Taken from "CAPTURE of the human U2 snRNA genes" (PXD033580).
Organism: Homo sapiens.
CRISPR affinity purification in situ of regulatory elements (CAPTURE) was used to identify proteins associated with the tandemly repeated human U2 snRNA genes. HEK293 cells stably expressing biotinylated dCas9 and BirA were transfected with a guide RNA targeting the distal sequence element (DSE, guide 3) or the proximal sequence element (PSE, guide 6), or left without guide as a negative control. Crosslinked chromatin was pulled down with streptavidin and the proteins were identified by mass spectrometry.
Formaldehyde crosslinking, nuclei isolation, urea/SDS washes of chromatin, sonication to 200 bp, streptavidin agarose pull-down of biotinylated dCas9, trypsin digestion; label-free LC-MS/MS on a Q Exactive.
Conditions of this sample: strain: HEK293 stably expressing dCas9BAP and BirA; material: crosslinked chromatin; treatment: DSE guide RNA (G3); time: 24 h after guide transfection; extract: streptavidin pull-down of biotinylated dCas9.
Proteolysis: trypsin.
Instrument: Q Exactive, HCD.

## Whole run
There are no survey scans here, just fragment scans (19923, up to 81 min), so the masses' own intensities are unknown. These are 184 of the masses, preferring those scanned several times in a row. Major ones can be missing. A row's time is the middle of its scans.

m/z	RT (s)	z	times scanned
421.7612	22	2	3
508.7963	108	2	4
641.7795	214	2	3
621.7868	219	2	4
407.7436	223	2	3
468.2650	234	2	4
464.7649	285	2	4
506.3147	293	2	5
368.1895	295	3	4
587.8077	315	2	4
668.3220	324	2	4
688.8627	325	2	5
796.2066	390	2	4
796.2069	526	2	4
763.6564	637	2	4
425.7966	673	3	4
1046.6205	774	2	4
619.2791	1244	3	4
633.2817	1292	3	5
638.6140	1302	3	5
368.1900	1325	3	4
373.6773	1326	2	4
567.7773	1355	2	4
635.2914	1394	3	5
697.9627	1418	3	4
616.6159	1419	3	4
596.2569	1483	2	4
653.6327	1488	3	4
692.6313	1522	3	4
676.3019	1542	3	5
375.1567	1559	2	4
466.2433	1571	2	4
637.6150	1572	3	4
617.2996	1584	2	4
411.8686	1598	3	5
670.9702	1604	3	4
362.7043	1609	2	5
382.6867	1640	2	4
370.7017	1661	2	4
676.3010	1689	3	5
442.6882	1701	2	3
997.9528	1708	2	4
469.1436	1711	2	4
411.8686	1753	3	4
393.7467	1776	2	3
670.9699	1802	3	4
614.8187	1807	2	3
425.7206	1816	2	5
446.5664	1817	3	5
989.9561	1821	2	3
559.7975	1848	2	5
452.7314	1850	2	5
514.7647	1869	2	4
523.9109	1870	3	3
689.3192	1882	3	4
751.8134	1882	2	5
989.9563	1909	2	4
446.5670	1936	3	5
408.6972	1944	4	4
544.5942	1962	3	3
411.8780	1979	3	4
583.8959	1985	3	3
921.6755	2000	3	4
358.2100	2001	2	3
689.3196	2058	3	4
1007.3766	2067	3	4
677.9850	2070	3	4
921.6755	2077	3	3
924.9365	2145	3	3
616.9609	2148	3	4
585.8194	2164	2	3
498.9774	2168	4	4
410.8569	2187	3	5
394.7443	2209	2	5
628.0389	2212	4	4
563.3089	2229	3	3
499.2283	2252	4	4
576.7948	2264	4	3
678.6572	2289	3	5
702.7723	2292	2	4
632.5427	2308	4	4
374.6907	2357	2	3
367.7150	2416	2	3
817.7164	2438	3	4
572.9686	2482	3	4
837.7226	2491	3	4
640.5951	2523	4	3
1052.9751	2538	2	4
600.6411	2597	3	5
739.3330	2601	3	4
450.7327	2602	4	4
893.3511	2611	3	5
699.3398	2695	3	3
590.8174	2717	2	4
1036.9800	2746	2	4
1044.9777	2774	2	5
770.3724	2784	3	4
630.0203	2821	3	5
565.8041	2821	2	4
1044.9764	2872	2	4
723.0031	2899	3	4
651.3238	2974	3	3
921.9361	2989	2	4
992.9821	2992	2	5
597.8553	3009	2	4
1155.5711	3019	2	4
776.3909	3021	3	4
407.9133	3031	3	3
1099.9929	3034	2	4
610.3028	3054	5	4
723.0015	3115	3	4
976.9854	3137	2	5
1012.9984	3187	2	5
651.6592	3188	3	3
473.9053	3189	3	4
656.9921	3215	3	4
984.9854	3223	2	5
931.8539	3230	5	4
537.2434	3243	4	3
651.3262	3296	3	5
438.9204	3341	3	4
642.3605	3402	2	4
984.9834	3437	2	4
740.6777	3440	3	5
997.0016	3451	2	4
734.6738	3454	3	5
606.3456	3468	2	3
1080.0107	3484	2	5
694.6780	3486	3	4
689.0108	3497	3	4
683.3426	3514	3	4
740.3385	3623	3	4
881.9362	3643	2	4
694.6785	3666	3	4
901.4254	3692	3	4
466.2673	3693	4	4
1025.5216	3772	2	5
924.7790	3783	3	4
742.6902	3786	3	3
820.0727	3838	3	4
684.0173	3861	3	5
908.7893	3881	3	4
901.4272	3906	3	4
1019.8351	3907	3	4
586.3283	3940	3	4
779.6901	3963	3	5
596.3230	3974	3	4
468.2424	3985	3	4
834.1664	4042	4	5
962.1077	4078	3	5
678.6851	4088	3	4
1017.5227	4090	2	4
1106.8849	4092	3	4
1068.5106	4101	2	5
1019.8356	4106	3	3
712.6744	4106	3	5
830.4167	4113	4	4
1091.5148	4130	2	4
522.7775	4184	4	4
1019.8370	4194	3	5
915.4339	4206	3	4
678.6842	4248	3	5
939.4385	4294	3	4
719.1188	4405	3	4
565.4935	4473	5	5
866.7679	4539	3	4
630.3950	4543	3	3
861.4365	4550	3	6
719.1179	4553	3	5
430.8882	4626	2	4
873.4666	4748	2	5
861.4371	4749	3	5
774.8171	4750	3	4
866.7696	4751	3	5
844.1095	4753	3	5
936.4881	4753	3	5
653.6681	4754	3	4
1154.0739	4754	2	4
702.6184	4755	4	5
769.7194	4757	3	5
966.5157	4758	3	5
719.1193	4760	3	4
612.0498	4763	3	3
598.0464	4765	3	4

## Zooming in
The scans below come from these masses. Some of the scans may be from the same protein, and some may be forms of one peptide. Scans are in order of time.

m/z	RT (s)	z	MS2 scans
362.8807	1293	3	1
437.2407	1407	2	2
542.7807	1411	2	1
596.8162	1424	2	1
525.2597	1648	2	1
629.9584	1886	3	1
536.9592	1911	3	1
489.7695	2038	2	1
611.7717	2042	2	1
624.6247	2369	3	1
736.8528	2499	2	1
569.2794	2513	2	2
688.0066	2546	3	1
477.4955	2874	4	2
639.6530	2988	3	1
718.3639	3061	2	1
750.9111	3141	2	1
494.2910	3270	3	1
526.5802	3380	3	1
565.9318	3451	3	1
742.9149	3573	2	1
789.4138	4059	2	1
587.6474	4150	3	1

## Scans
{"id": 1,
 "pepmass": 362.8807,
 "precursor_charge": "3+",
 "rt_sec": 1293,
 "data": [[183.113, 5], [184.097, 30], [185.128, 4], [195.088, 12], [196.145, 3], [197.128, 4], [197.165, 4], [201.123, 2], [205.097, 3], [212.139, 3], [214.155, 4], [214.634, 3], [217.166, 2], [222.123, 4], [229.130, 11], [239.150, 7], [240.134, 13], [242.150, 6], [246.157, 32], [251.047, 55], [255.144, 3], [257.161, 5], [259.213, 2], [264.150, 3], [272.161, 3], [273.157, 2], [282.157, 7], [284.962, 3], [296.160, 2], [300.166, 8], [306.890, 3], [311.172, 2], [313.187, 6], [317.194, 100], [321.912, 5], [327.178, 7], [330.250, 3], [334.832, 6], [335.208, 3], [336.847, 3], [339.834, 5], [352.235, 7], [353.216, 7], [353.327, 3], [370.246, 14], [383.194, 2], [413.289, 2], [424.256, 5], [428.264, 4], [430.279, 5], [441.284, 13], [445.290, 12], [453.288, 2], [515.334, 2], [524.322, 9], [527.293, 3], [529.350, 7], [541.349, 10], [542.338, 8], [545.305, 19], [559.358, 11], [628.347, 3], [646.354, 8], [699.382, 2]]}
Best match: KQLATK(succ)AAR
How sure: fairly confident, 90%
Other possibilities: n/a
Protein: Histone H3.1 (H3C1, P68431) (or a close relative)
Matched peaks:
LA internal 185.13
b4-H2O²⁺ 212.14
QL-CO internal 214.16
y2-NH3 229.13
b2-H2O 239.15
b2-NH3 240.13
QL internal 242.15
y2 246.16
b2 257.16
y4²⁺ 273.16
y3-NH3 300.17
QLA internal 313.19
y3 317.19
b3-H2O 352.24
b3-NH3 353.22
b3 370.25
a4 413.29
b4-NH3 424.26
b4 441.28
b5-H2O 524.32
y4-H2O 527.29
y4 545.31
y5-H2O 628.35
y5 646.35
y6-H2O 699.38

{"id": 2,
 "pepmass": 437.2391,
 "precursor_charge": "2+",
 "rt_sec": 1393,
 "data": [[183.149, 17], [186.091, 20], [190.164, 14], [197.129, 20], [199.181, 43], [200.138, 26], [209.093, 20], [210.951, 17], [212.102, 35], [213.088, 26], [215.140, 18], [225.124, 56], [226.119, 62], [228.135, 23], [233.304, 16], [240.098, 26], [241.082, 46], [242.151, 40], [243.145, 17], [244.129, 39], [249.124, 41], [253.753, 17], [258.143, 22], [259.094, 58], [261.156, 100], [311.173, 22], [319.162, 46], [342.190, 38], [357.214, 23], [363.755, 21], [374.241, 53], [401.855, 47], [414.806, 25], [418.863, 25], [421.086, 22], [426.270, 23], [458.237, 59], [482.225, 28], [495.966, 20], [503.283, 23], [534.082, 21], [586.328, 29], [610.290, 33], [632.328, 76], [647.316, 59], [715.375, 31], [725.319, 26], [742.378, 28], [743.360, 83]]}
Best match: LQEELNK
How sure: fairly confident, 95%
Other possibilities: n/a
Protein: Origin recognition complex subunit 3 (ORC3, Q9UBD5) (or a close relative)
Matched peaks:
b2-NH3 225.12
b2 242.15
y2-H2O 243.15
y2-NH3 244.13
y2 261.16
y3-NH3 357.21
y3 374.24
b4-H2O 482.23
y4 503.28
y5 632.33
y6-H2O 742.38
y6-NH3 743.36

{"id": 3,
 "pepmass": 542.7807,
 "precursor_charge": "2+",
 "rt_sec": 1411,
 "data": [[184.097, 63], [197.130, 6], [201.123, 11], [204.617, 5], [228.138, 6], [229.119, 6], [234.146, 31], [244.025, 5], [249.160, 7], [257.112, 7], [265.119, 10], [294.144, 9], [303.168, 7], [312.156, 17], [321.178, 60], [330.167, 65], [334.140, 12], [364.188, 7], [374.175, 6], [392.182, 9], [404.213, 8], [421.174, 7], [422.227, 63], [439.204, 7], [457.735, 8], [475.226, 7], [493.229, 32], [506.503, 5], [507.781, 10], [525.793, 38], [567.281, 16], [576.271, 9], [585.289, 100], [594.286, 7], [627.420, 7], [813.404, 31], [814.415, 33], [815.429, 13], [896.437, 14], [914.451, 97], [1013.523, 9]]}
Best match: AVTK(succ)YTSSK
How sure: fairly confident, 90%
Other possibilities: n/a
Protein: Histone H2B type 1-C/E/F/G/I (H2BC4, P62807) (or a close relative)
Matched peaks:
VT internal 201.12
y2 234.15
YT internal 265.12
y3-H2O 303.17
TK(succ)-H2O internal 312.16
y3 321.18
TK(succ) internal 330.17
K(succ)Y-CO internal 364.19
K(succ)Y internal 392.18
y4-H2O 404.21
y4 422.23
y7²⁺ 457.74
TK(succ)Y internal 493.23
y5-H2O 567.28
y5 585.29
y6 813.40
y7-H2O 896.44
y7 914.45
y8 1013.52

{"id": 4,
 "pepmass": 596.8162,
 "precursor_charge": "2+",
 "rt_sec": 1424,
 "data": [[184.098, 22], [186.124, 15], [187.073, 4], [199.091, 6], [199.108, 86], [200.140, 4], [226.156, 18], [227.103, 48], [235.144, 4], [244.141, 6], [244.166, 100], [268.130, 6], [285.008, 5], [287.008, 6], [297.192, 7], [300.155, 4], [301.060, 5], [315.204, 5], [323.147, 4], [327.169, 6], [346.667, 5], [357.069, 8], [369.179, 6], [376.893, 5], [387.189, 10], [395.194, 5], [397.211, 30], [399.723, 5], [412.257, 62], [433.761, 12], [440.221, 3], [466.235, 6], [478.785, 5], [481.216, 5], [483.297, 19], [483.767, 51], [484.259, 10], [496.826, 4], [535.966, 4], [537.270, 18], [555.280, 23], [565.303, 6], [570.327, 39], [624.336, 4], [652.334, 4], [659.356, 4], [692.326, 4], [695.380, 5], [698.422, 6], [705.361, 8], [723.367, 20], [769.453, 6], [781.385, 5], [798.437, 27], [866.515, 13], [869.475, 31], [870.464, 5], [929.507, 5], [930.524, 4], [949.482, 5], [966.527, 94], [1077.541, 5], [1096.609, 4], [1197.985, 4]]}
Best match: PEPAK(succ)SAPAPK
How sure: fairly confident, 90%
Other possibilities: n/a
Protein: Histone H2B type 1-C/E/F/G/I (H2BC4, P62807) (or a close relative)
Matched peaks:
a2 199.11
y2-H2O 226.16
b2 227.10
y2 244.17
y3-H2O 297.19
AK(succ) internal 300.16
y3 315.20
SAPA internal 327.17
b6-H2O²⁺ 346.67
AK(succ)S-H2O internal 369.18
AK(succ)S internal 387.19
b4 395.19
PAK(succ) internal 397.21
y7²⁺ 399.72
y4 412.26
b9-H2O²⁺ 466.24
y5 483.30
y9²⁺ 483.77
PAK(succ)SA internal 555.28
y6 570.33
PAK(succ)SAP internal 652.33
b6-H2O 692.33
y7 798.44
y8 869.48
y9 966.53

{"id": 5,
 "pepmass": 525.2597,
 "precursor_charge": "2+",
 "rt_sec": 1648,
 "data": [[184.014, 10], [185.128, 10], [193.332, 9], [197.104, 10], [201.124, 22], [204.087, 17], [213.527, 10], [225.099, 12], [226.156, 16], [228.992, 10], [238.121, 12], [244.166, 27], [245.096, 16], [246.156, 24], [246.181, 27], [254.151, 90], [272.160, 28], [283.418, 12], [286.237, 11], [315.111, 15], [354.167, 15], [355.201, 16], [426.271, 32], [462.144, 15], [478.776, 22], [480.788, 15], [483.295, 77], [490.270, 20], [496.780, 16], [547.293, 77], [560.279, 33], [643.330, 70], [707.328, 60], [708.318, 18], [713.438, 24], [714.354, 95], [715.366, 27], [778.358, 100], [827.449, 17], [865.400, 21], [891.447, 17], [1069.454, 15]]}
Best match: ASLAC(cam)GPM(ox)VK
How sure: confident, 99%
Other possibilities: n/a
Protein: Cytoplasmic dynein 1 heavy chain 1 (DYNC1H1, Q14204)
Matched peaks:
a3 244.17
y2 246.18
b3-H2O 254.15
b3 272.16
C(cam)GP internal 315.11
y6²⁺ 354.17
y4-CH4SO 426.27
y5-CH4SO 483.30
y4 490.27
y5 547.29
y6 707.33
y7 778.36
y8-CH4SO 827.45
y8 891.45

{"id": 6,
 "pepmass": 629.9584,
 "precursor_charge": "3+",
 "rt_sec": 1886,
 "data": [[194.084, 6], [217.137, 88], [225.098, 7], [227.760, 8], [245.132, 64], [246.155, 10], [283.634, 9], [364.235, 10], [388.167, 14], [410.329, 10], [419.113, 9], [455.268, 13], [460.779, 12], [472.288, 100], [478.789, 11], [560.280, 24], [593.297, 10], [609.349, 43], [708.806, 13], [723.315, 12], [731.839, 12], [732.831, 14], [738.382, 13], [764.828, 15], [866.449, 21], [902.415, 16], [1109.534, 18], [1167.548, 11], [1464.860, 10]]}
Best match: MLVQC(cam)M(ox)QDQEHPSIR
How sure: confident, 98%
Other possibilities: n/a
Protein: Importin-5 (IPO5, O00410)
Matched peaks:
a2 217.14
b2 245.13
VQC(cam) internal 388.17
y4 472.29
y5 609.35
y11²⁺ 708.81
y7 866.45
y9 1109.53

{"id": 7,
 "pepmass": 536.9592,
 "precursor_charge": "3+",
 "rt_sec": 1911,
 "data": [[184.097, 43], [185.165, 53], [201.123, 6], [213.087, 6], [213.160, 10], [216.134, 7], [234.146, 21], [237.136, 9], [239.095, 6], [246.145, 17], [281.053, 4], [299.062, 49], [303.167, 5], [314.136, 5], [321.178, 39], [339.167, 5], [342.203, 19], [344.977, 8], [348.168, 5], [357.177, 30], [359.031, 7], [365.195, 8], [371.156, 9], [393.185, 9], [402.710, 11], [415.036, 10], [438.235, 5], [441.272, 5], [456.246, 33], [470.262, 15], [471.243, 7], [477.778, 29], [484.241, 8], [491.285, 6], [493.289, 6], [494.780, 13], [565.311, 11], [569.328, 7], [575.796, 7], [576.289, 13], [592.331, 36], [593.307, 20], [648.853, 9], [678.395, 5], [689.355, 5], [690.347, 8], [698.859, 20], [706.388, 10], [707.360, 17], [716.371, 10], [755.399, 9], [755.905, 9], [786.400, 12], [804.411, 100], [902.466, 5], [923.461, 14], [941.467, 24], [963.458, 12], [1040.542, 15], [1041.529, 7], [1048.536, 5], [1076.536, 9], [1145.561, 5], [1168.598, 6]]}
Best match: VLK(succ)QVHPDTGISSK
How sure: fairly confident, 90%
Other possibilities: n/a
Protein: Histone H2B type 1-C/E/F/G/I (H2BC4, P62807) (or a close relative)
Matched peaks:
a2 185.17
IS internal 201.12
PD internal 213.09
b2 213.16
y2-H2O 216.13
y2 234.15
VH internal 237.14
y5²⁺ 246.15
y3-H2O 303.17
PDT internal 314.14
y3 321.18
LK(succ) internal 342.20
K(succ)Q internal 357.18
QVH internal 365.20
PDTG internal 371.16
y8²⁺ 402.71
b3 441.27
K(succ)QV internal 456.25
LK(succ)Q internal 470.26
y9²⁺ 471.24
PDTGI internal 484.24
y5 491.29
b4 569.33
y11-H2O²⁺ 575.80
y11-NH3²⁺ 576.29
y6 592.33
K(succ)QVH internal 593.31
y7-H2O 689.36
y12-NH3²⁺ 690.35
y12²⁺ 698.86
y7 707.36
y13²⁺ 755.40
y13²⁺+i 755.91
y8-H2O 786.40
y8 804.41
y9-H2O 923.46
y9 941.47
y10 1040.54
y11 1168.60

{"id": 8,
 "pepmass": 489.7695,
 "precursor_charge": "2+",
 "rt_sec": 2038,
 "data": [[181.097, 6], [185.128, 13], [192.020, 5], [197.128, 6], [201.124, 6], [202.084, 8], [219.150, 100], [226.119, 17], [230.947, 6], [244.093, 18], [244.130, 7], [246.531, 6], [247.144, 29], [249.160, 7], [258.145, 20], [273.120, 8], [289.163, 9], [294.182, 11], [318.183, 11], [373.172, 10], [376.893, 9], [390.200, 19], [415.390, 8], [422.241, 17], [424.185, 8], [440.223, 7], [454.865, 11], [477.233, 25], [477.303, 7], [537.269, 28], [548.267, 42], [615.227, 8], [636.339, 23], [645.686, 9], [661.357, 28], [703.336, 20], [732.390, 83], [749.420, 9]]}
Best match: FVALASNEK
How sure: confident, 99%
Other possibilities: n/a
Protein: DNA fragmentation factor subunit alpha (DFFA, O00273)
Matched peaks:
AL internal 185.13
SN internal 202.08
a2 219.15
NE internal 244.09
b2 247.14
y2-H2O 258.15
ASN internal 273.12
b3 318.18
y3-NH3 373.17
y3 390.20
y4 477.23
y5 548.27
y6 661.36
y7 732.39

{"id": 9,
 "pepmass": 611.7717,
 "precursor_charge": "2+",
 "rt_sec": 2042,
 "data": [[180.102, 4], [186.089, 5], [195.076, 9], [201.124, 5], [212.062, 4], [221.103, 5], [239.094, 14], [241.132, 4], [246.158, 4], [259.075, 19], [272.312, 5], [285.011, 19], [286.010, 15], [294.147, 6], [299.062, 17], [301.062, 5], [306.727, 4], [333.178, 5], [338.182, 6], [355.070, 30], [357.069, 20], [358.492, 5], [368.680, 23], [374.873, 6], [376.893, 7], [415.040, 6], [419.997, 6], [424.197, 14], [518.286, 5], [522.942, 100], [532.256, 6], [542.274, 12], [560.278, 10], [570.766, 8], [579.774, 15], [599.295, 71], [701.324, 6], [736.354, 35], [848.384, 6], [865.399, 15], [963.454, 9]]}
Best match: (pyro)-QM(ox)VEHGGFYR
How sure: confident, 99%
Other possibilities: n/a
Protein: Cytoplasmic dynein 1 heavy chain 1 (DYNC1H1, Q14204)
Matched peaks:
b2-CH4SO 195.08
b2 259.08
b3-CH4SO 294.15
y2 338.18
y6²⁺ 368.68
y7-H2O²⁺ 424.20
y4 542.27
precursor-CH4SO²⁺ 579.77
y5 599.30
y6 736.35
y7 865.40

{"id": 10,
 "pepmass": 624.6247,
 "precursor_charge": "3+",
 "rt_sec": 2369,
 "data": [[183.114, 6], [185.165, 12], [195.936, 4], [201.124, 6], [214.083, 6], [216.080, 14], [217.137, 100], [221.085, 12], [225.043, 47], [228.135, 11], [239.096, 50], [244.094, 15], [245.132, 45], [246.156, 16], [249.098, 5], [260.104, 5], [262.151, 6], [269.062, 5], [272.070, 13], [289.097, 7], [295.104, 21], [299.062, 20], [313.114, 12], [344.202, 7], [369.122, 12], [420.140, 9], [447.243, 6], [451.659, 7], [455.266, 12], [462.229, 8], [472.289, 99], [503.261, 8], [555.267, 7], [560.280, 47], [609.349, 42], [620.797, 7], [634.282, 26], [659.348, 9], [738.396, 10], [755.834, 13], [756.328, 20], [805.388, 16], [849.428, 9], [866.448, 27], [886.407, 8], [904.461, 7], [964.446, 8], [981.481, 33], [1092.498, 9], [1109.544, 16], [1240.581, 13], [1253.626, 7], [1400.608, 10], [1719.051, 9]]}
Compared with scan 6, the neutral mass is about 16.00 Da lighter. Shared peaks include that scan's b2, y4, y5, y7 and y9.
Best match: MLVQC(cam)MQDQEHPSIR
How sure: confident, 99%
Other possibilities: n/a
Protein: Importin-5 (IPO5, O00410)
Matched peaks:
SI-H2O internal 183.11
SI internal 201.12
a2 217.14
y4-NH3²⁺ 228.14
QD internal 244.09
b2 245.13
QC(cam) internal 289.10
b3 344.20
QC(cam)M internal 420.14
y4-NH3 455.27
y4 472.29
y9²⁺ 555.27
y5 609.35
y10²⁺ 620.80
y6 738.40
y12-H2O²⁺ 755.83
y12-NH3²⁺ 756.33
y7-NH3 849.43
y7 866.45
y8-NH3 964.45
y8 981.48
y9-NH3 1092.50
y9 1109.54
y10 1240.58
y11 1400.61

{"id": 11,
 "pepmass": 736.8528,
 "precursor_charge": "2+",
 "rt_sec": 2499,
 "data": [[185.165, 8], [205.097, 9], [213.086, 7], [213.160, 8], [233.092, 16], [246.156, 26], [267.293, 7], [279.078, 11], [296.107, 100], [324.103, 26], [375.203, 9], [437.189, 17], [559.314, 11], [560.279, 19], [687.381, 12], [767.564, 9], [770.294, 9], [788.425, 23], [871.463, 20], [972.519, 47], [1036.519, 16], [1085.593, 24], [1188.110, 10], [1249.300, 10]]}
Best match: C(cam)YLTM(ox)TQALEAR
How sure: confident, 99%
Other possibilities: n/a
Protein: Cytoplasmic dynein 1 heavy chain 1 (DYNC1H1, Q14204)
Matched peaks:
y2 246.16
a2 296.11
b2 324.10
y3 375.20
b3 437.19
y5 559.31
y6 687.38
y7 788.43
y8-CH4SO 871.46
y9-CH4SO 972.52
y9 1036.52

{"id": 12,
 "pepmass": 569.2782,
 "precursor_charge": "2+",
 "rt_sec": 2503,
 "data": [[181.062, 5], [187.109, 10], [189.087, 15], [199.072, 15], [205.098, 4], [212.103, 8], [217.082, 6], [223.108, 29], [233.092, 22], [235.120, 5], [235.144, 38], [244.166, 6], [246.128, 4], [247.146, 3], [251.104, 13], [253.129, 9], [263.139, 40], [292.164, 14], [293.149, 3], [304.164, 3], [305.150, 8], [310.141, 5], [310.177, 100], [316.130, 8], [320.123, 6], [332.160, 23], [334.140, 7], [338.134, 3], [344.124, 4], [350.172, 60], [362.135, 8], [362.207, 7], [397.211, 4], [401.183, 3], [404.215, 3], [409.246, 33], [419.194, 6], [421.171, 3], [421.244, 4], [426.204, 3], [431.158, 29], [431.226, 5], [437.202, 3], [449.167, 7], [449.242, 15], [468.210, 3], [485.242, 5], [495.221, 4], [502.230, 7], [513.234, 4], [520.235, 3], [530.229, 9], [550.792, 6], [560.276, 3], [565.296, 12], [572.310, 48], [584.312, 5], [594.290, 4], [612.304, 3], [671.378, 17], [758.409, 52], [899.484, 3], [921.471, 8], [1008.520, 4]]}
Best match: ESYSVYVYK
How sure: confident, 99%
Other possibilities: n/a
Protein: Histone H2B type 1-C/E/F/G/I (H2BC4, P62807) (or a close relative)
Matched peaks:
a2 189.09
b2-H2O 199.07
b2 217.08
y2-H2O 292.16
y2-NH3 293.15
y2 310.18
SYS-H2O internal 320.12
YSV-H2O internal 332.16
SYS internal 338.13
YSV internal 350.17
b3-H2O 362.14
VYV internal 362.21
y3 409.25
YVY internal 426.20
SYSV internal 437.20
b4-H2O 449.17
SVYV internal 449.24
YSVY internal 513.23
precursor-H2O²⁺ 560.28
y4 572.31
y5 671.38
y6 758.41
y7 921.47

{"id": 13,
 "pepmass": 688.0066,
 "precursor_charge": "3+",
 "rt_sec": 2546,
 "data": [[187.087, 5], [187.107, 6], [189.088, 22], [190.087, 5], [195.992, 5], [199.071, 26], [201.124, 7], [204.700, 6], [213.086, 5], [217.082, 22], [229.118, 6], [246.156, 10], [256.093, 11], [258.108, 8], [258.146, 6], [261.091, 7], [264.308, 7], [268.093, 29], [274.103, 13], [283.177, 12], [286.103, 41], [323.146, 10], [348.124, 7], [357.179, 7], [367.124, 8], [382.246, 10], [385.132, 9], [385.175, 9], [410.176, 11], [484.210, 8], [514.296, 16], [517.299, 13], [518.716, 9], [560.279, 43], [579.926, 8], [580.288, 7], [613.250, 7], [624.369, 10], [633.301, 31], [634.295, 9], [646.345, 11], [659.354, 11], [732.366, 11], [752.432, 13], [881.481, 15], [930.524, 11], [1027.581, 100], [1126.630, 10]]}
Best match: DTSVEGSEMVPGKVELQEK
How sure: fairly confident, 90%
Other possibilities: n/a
Protein: Regulator of chromosome condensation (RCC1, P18754)
Matched peaks:
SV internal 187.11
a2 189.09
b2-H2O 199.07
VE-CO internal 201.12
b2 217.08
VE internal 229.12
EGS-H2O internal 256.09
QE internal 258.11
y2-H2O 258.15
EM internal 261.09
EGS internal 274.10
PGK internal 283.18
b3-H2O 286.10
SEM internal 348.12
VPGK internal 382.25
b4-H2O 385.18
y9²⁺ 514.30
y4 517.30
PGKVEL internal 624.37
y5 646.35
y8 930.52
y9 1027.58
y10 1126.63

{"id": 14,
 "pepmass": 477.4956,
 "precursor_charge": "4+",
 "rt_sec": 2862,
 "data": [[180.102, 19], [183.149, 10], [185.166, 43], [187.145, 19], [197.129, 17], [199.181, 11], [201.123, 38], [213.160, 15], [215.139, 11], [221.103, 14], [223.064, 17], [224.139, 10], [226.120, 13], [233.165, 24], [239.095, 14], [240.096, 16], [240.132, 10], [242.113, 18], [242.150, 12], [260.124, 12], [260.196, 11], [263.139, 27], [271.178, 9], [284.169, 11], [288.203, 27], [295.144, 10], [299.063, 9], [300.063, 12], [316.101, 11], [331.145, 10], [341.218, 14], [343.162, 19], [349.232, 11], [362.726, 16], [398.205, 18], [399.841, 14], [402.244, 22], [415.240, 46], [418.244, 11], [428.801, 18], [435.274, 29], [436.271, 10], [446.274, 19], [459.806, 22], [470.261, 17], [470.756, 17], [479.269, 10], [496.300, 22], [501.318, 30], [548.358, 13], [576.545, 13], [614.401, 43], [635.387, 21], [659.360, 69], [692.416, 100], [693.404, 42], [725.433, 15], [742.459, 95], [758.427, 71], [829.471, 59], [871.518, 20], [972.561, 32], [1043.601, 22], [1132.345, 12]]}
Best match: LKGEM(ox)M(ox)DLQHGSLFLR
How sure: fairly confident, 90%
Other possibilities: n/a
Protein: L-lactate dehydrogenase A chain (LDHA, P00338)
Matched peaks:
y2-NH3 271.18
y2 288.20
y7²⁺ 415.24
y3-NH3 418.24
y3 435.27
y8-H2O²⁺ 470.26
y8-NH3²⁺ 470.76
y8²⁺ 479.27
y4 548.36
y5 635.39
y6 692.42
y7 829.47

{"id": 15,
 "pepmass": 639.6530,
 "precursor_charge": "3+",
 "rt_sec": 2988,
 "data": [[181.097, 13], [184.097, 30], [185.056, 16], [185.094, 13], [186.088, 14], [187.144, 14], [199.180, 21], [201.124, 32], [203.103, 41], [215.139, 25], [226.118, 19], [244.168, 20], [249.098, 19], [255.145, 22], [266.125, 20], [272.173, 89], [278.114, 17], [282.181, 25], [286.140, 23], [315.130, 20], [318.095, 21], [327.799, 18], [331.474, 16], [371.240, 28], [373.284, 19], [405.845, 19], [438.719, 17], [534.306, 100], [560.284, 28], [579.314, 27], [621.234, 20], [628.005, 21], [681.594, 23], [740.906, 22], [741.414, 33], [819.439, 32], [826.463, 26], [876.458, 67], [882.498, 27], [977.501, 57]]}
Best match: ISVYYNEATGGK(succ)YVPR
How sure: tentative, 40%
Other possibilities: n/a
Protein: Tubulin beta chain (TUBB, P07437), if the peptide is right
Matched peaks:
b2 201.12
y2-NH3 255.15
y2 272.17
YN internal 278.11
b3-H2O 282.18
GK(succ) internal 286.14
NEA internal 315.13
y3 371.24
y4 534.31
y6 819.44
y7 876.46
y8 977.50

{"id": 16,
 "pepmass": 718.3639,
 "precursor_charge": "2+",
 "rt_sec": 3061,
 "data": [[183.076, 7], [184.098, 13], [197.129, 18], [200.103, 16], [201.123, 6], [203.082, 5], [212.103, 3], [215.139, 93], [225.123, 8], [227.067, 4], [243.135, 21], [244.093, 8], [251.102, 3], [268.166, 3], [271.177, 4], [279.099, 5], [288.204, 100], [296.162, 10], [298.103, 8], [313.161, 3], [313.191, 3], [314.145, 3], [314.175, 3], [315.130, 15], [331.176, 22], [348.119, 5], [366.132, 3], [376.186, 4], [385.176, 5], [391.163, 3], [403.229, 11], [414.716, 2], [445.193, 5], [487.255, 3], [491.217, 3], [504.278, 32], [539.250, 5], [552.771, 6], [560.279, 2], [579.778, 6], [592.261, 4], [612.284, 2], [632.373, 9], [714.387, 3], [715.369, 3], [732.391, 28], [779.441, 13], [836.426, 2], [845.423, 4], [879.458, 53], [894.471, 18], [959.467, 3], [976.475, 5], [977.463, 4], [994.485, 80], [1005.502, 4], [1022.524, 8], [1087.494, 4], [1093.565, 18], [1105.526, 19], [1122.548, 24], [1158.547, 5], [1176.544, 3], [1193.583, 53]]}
Best match: EIAQDFK(succ)TDLR
How sure: fairly confident, 90%
Other possibilities: n/a
Protein: Histone H3.1 (H3C1, P68431) (or a close relative)
Matched peaks:
AQ internal 200.10
a2 215.14
b2-H2O 225.12
b2 243.14
QD internal 244.09
y2-NH3 271.18
y2 288.20
b3-H2O 296.16
b3 314.18
AQD internal 315.13
FK(succ) internal 376.19
QDF internal 391.16
y3 403.23
K(succ)TD internal 445.19
y4-NH3 487.26
DFK(succ) internal 491.22
y4 504.28
b5-H2O 539.25
y8-H2O²⁺ 552.77
DFK(succ)T internal 592.26
y5-H2O 714.39
y5-NH3 715.37
y5 732.39
y6 879.46
y7-H2O 976.48
y7-NH3 977.46
y7 994.49
y8-NH3 1105.53
y8 1122.55
y9 1193.58

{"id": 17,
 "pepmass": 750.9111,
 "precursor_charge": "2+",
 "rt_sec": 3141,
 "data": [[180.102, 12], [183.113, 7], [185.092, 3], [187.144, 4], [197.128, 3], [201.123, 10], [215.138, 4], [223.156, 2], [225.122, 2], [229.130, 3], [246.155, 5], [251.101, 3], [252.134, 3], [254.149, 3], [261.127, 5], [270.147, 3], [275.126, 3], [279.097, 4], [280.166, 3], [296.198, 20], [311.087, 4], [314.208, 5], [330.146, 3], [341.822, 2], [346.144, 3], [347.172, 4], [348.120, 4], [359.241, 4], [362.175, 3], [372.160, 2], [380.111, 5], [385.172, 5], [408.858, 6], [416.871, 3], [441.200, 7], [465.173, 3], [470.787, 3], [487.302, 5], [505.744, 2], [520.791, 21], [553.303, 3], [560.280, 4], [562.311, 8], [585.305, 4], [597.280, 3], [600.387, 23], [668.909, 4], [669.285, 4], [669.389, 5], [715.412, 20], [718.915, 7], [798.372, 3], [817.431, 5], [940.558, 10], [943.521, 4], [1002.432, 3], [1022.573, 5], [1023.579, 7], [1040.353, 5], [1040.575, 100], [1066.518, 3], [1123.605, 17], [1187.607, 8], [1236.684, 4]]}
Best match: VTIM(ox)PK(succ)DIQLAR
How sure: fairly confident, 90%
Other possibilities: n/a
Protein: Histone H3.1 (H3C1, P68431) (or a close relative)
Matched peaks:
b2-H2O 183.11
TI-CO internal 187.14
TI-H2O internal 197.13
b2 201.12
TI internal 215.14
y2-NH3 229.13
y2 246.16
IM(ox) internal 261.13
b3-H2O 296.20
b3 314.21
y3 359.24
TIM(ox) internal 362.18
PK(succ)D internal 441.20
y4 487.30
y8²⁺ 520.79
y9-H2O²⁺ 585.31
y5 600.39
y6 715.41
precursor-CH4SO²⁺ 718.92
y7 943.52
y8-H2O 1022.57
y8 1040.58
y9-CH4SO 1123.61
y9 1187.61

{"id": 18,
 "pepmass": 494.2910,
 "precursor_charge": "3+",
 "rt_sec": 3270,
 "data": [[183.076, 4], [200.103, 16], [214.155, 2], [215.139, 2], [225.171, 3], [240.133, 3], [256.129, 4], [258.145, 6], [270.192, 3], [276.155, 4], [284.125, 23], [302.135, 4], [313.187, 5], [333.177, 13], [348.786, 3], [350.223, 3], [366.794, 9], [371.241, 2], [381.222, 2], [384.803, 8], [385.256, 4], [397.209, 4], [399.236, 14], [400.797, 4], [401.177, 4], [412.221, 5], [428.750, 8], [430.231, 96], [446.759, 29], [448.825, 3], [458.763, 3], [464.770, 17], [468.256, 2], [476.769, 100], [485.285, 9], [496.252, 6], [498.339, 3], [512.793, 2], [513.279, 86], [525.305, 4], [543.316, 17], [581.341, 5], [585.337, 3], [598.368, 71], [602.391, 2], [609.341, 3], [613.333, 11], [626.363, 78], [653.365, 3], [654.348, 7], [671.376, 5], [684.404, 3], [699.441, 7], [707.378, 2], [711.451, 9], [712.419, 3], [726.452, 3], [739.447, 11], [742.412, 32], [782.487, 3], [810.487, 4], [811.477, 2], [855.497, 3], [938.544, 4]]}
Best match: VLHYLAIQKPADL
How sure: tentative, 60%
Other possibilities: VLHYLIAQKPADL [doubtful, 30%]
Two adjacent residues could be the other way round.
Protein: Rab3 GTPase-activating protein catalytic subunit (RAB3GAP1, Q15042), if the peptide is right
Matched peaks (top candidate):
PAD internal 284.13
AIQ internal 313.19
b3 350.22
y4-H2O 397.21
KPAD internal 412.22
a4 485.29
b4 513.28
y5-H2O 525.31
y5 543.32
a5 598.37
b5 626.36
y6-H2O 653.37
y6-NH3 654.35
y6 671.38
b7 810.49
y8 855.50
b8 938.54

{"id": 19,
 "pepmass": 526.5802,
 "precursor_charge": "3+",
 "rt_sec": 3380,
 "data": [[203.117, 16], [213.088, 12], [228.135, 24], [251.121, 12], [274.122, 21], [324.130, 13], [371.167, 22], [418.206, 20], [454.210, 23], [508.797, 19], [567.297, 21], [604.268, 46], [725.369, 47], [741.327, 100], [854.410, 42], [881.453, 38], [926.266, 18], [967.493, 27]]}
Best match: NAFM(ox)MLIHADQDR
How sure: tentative, 55%
Other possibilities: NAFMM(ox)LIHADQDR [doubtful, 35%]
Too few site-determining ions to place the modification firmly.
Protein: Coatomer subunit beta (COPB1, P53618)
Matched peaks (top candidate):
HAD internal 324.13
y6²⁺ 371.17
y3 418.21
y5 604.27
y6 741.33
y7 854.41
y8 967.49

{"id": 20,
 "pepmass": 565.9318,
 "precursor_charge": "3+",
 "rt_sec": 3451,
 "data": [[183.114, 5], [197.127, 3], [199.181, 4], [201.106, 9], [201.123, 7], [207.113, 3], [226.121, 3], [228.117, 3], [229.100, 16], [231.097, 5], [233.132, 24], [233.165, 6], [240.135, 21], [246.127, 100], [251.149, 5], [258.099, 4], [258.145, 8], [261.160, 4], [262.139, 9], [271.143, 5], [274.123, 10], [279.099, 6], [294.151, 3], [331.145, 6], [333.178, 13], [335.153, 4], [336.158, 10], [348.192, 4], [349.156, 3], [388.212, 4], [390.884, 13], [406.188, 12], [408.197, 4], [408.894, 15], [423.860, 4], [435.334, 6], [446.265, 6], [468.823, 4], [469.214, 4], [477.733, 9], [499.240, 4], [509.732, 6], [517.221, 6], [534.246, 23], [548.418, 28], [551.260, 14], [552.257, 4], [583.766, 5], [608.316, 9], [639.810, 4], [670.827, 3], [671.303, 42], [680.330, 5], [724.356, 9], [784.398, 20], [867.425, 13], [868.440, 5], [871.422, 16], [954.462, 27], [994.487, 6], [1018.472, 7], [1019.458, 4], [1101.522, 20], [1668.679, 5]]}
Best match: C(cam)LGSLFSM(ox)LHQAC(cam)R
How sure: confident, 98%
Other possibilities: n/a
Protein: Cytoplasmic dynein 1 heavy chain 1 (DYNC1H1, Q14204)
Matched peaks:
LGS-H2O internal 240.14
a2 246.13
LGS internal 258.15
b2 274.12
b3 331.15
y2 335.15
y5²⁺ 336.16
SLF internal 348.19
y3 406.19
y8-CH4SO²⁺ 477.73
y8²⁺ 509.73
y4-NH3 517.22
y4 534.25
y10²⁺ 639.81
y5 671.30
y6 784.40
y7-CH4SO 867.43
y8-CH4SO 954.46
y8 1018.47

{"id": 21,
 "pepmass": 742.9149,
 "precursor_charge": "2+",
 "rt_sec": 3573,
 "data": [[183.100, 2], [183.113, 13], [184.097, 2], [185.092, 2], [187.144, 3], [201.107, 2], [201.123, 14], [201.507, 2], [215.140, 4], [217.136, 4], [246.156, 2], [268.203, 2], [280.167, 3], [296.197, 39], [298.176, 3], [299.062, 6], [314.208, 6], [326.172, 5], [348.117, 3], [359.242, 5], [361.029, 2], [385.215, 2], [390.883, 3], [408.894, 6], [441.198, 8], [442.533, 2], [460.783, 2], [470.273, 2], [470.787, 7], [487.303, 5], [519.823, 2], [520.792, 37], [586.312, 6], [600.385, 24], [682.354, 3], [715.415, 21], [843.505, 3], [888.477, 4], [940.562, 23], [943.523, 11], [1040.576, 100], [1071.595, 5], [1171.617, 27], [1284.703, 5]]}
Against scan 17, the neutral mass is about 15.99 Da lighter. Recurring here: scan 17's y2, y3, y4, y5, y6, y7, y8 and y8²⁺. Moved by the same mass: scan 17's y9 to 1171.62.
Best match: VTIMPK(succ)DIQLAR
How sure: fairly confident, 90%
Other possibilities: n/a
Protein: Histone H3.1 (H3C1, P68431) (or a close relative)
Matched peaks:
b2-H2O 183.11
TI-CO internal 187.14
b2 201.12
TI internal 215.14
y2 246.16
b3-H2O 296.20
PK(succ)-CO internal 298.18
b3 314.21
PK(succ) internal 326.17
y3 359.24
PK(succ)D internal 441.20
y4-NH3 470.27
y4 487.30
y8²⁺ 520.79
y9²⁺ 586.31
y5 600.39
y6 715.42
y7 943.52
y8 1040.58
y9 1171.62
y10 1284.70

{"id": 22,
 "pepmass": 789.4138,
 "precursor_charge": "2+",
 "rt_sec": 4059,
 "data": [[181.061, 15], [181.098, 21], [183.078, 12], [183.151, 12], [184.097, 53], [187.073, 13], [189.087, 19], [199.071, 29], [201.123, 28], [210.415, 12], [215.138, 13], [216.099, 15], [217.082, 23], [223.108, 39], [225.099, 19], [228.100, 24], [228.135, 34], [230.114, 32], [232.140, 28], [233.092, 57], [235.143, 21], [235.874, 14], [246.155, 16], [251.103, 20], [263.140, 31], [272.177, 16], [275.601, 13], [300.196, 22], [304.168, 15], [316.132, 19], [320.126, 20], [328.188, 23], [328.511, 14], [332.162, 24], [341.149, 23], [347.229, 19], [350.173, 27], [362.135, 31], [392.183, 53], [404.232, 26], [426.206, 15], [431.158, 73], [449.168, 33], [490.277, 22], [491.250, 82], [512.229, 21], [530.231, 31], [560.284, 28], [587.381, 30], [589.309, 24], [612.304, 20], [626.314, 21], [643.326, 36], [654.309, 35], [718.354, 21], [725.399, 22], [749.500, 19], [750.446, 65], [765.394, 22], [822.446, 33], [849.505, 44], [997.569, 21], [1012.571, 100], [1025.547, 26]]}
Best match: ESYSVYVYKVLK(succ)
How sure: doubtful, 30%
Other possibilities: ESYSVYVYK(succ)VLK [doubtful, 5%]
Too few site-determining ions to place the modification firmly.
Protein: Histone H2B type 1-C/E/F/G/I (H2BC4, P62807) (or a close relative), if the peptide is right
Matched peaks (top candidate):
a2 189.09
b2-H2O 199.07
b2 217.08
YSV-H2O internal 332.16
YSV internal 350.17
b3-H2O 362.14
b4-H2O 449.17
y4 587.38
y5 750.45
y6 849.51
y7 1012.57

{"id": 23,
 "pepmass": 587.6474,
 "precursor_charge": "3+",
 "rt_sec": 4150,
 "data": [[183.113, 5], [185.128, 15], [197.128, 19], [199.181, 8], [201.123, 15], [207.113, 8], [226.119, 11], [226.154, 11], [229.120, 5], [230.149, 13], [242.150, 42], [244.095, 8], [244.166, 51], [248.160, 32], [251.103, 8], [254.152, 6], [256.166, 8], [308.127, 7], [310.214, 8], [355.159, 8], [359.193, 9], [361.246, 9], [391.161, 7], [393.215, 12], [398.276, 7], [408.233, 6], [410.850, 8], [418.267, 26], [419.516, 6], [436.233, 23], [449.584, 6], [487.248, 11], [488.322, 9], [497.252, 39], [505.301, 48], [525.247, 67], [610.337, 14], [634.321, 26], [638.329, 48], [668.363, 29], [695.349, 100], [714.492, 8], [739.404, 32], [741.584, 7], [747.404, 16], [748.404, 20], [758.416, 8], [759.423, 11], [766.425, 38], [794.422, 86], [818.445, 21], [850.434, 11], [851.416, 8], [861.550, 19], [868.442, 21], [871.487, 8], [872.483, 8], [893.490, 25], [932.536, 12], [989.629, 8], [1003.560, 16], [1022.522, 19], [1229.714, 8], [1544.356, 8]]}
Best match: (pyro)-QLYHLGVVEAYSGLTK
How sure: confident, 99%
Other possibilities: n/a
Protein: ATP-dependent RNA helicase A (DHX9, Q08211)
Matched peaks:
a2 197.13
y4-NH3²⁺ 201.12
b2-H2O 207.11
VE internal 229.12
y2-H2O 230.15
y2 248.16
YS internal 251.10
GVV internal 256.17
YSG internal 308.13
SGLT internal 359.19
y3 361.25
y4 418.27
a4 497.25
y5 505.30
b4 525.25
y12-NH3²⁺ 610.34
b5 638.33
y6 668.36
b6 695.35
y7 739.40
a7 766.43
b7 794.42
y8-H2O 850.43
y8-NH3 851.42
y8 868.44
b8 893.49

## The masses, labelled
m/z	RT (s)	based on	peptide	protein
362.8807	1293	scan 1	KQLATK(succ)AAR	H3C1 (or a close relative)
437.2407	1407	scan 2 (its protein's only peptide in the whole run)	LQEELNK	ORC3 (or a close relative) (rests on one peptide)
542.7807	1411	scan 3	AVTK(succ)YTSSK	H2BC4 (or a close relative)
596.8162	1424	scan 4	PEPAK(succ)SAPAPK	H2BC4 (or a close relative)
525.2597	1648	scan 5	ASLAC(cam)GPM(ox)VK	DYNC1H1
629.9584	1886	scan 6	MLVQC(cam)M(ox)QDQEHPSIR	IPO5
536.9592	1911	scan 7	VLK(succ)QVHPDTGISSK	H2BC4 (or a close relative)
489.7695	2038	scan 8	FVALASNEK	DFFA
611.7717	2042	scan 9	(pyro)-QM(ox)VEHGGFYR	DYNC1H1
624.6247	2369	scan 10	MLVQC(cam)MQDQEHPSIR	IPO5
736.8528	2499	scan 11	C(cam)YLTM(ox)TQALEAR	DYNC1H1
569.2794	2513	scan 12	ESYSVYVYK	H2BC4 (or a close relative)
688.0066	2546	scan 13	DTSVEGSEMVPGKVELQEK	RCC1
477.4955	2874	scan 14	LKGEM(ox)M(ox)DLQHGSLFLR	LDHA
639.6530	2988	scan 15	ISVYYNEATGGK(succ)YVPR (only a guess)	TUBB, if the peptide is right
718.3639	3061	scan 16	EIAQDFK(succ)TDLR	H3C1 (or a close relative)
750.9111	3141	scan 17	VTIM(ox)PK(succ)DIQLAR	H3C1 (or a close relative)
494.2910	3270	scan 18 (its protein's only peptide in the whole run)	VLHYLAIQKPADL (uncertain)	RAB3GAP1, if the peptide is right (rests on one peptide)
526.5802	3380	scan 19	NAFM(ox)MLIHADQDR (site uncertain)	COPB1
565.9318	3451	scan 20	C(cam)LGSLFSM(ox)LHQAC(cam)R	DYNC1H1
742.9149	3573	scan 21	VTIMPK(succ)DIQLAR	H3C1 (or a close relative)
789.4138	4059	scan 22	ESYSVYVYKVLK(succ) (only a guess)	H2BC4 (or a close relative), if the peptide is right
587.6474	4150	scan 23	(pyro)-QLYHLGVVEAYSGLTK	DHX9

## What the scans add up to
- Scans 1, 16, 17 and 21: 3 peptides of Histone H3.1 (H3C1, P68431). These scans cover residues 19-27, 74-84 and 118-129 of its 136 residues. Each could also come from a close relative.
- Scans 3, 4, 7 and 12: 4 peptides of Histone H2B type 1-C/E/F/G/I (H2BC4, P62807). These scans cover residues 2-12, 36-58 and 118-126 of its 126 residues. Each could also come from a close relative. Scan 22 may belong here too.
- Scans 5, 9, 11 and 20: 4 peptides of Cytoplasmic dynein 1 heavy chain 1 (DYNC1H1, Q14204). These scans cover residues 1888-1899, 2454-2467, 2685-2694 and 3385-3394 of its 4646 residues.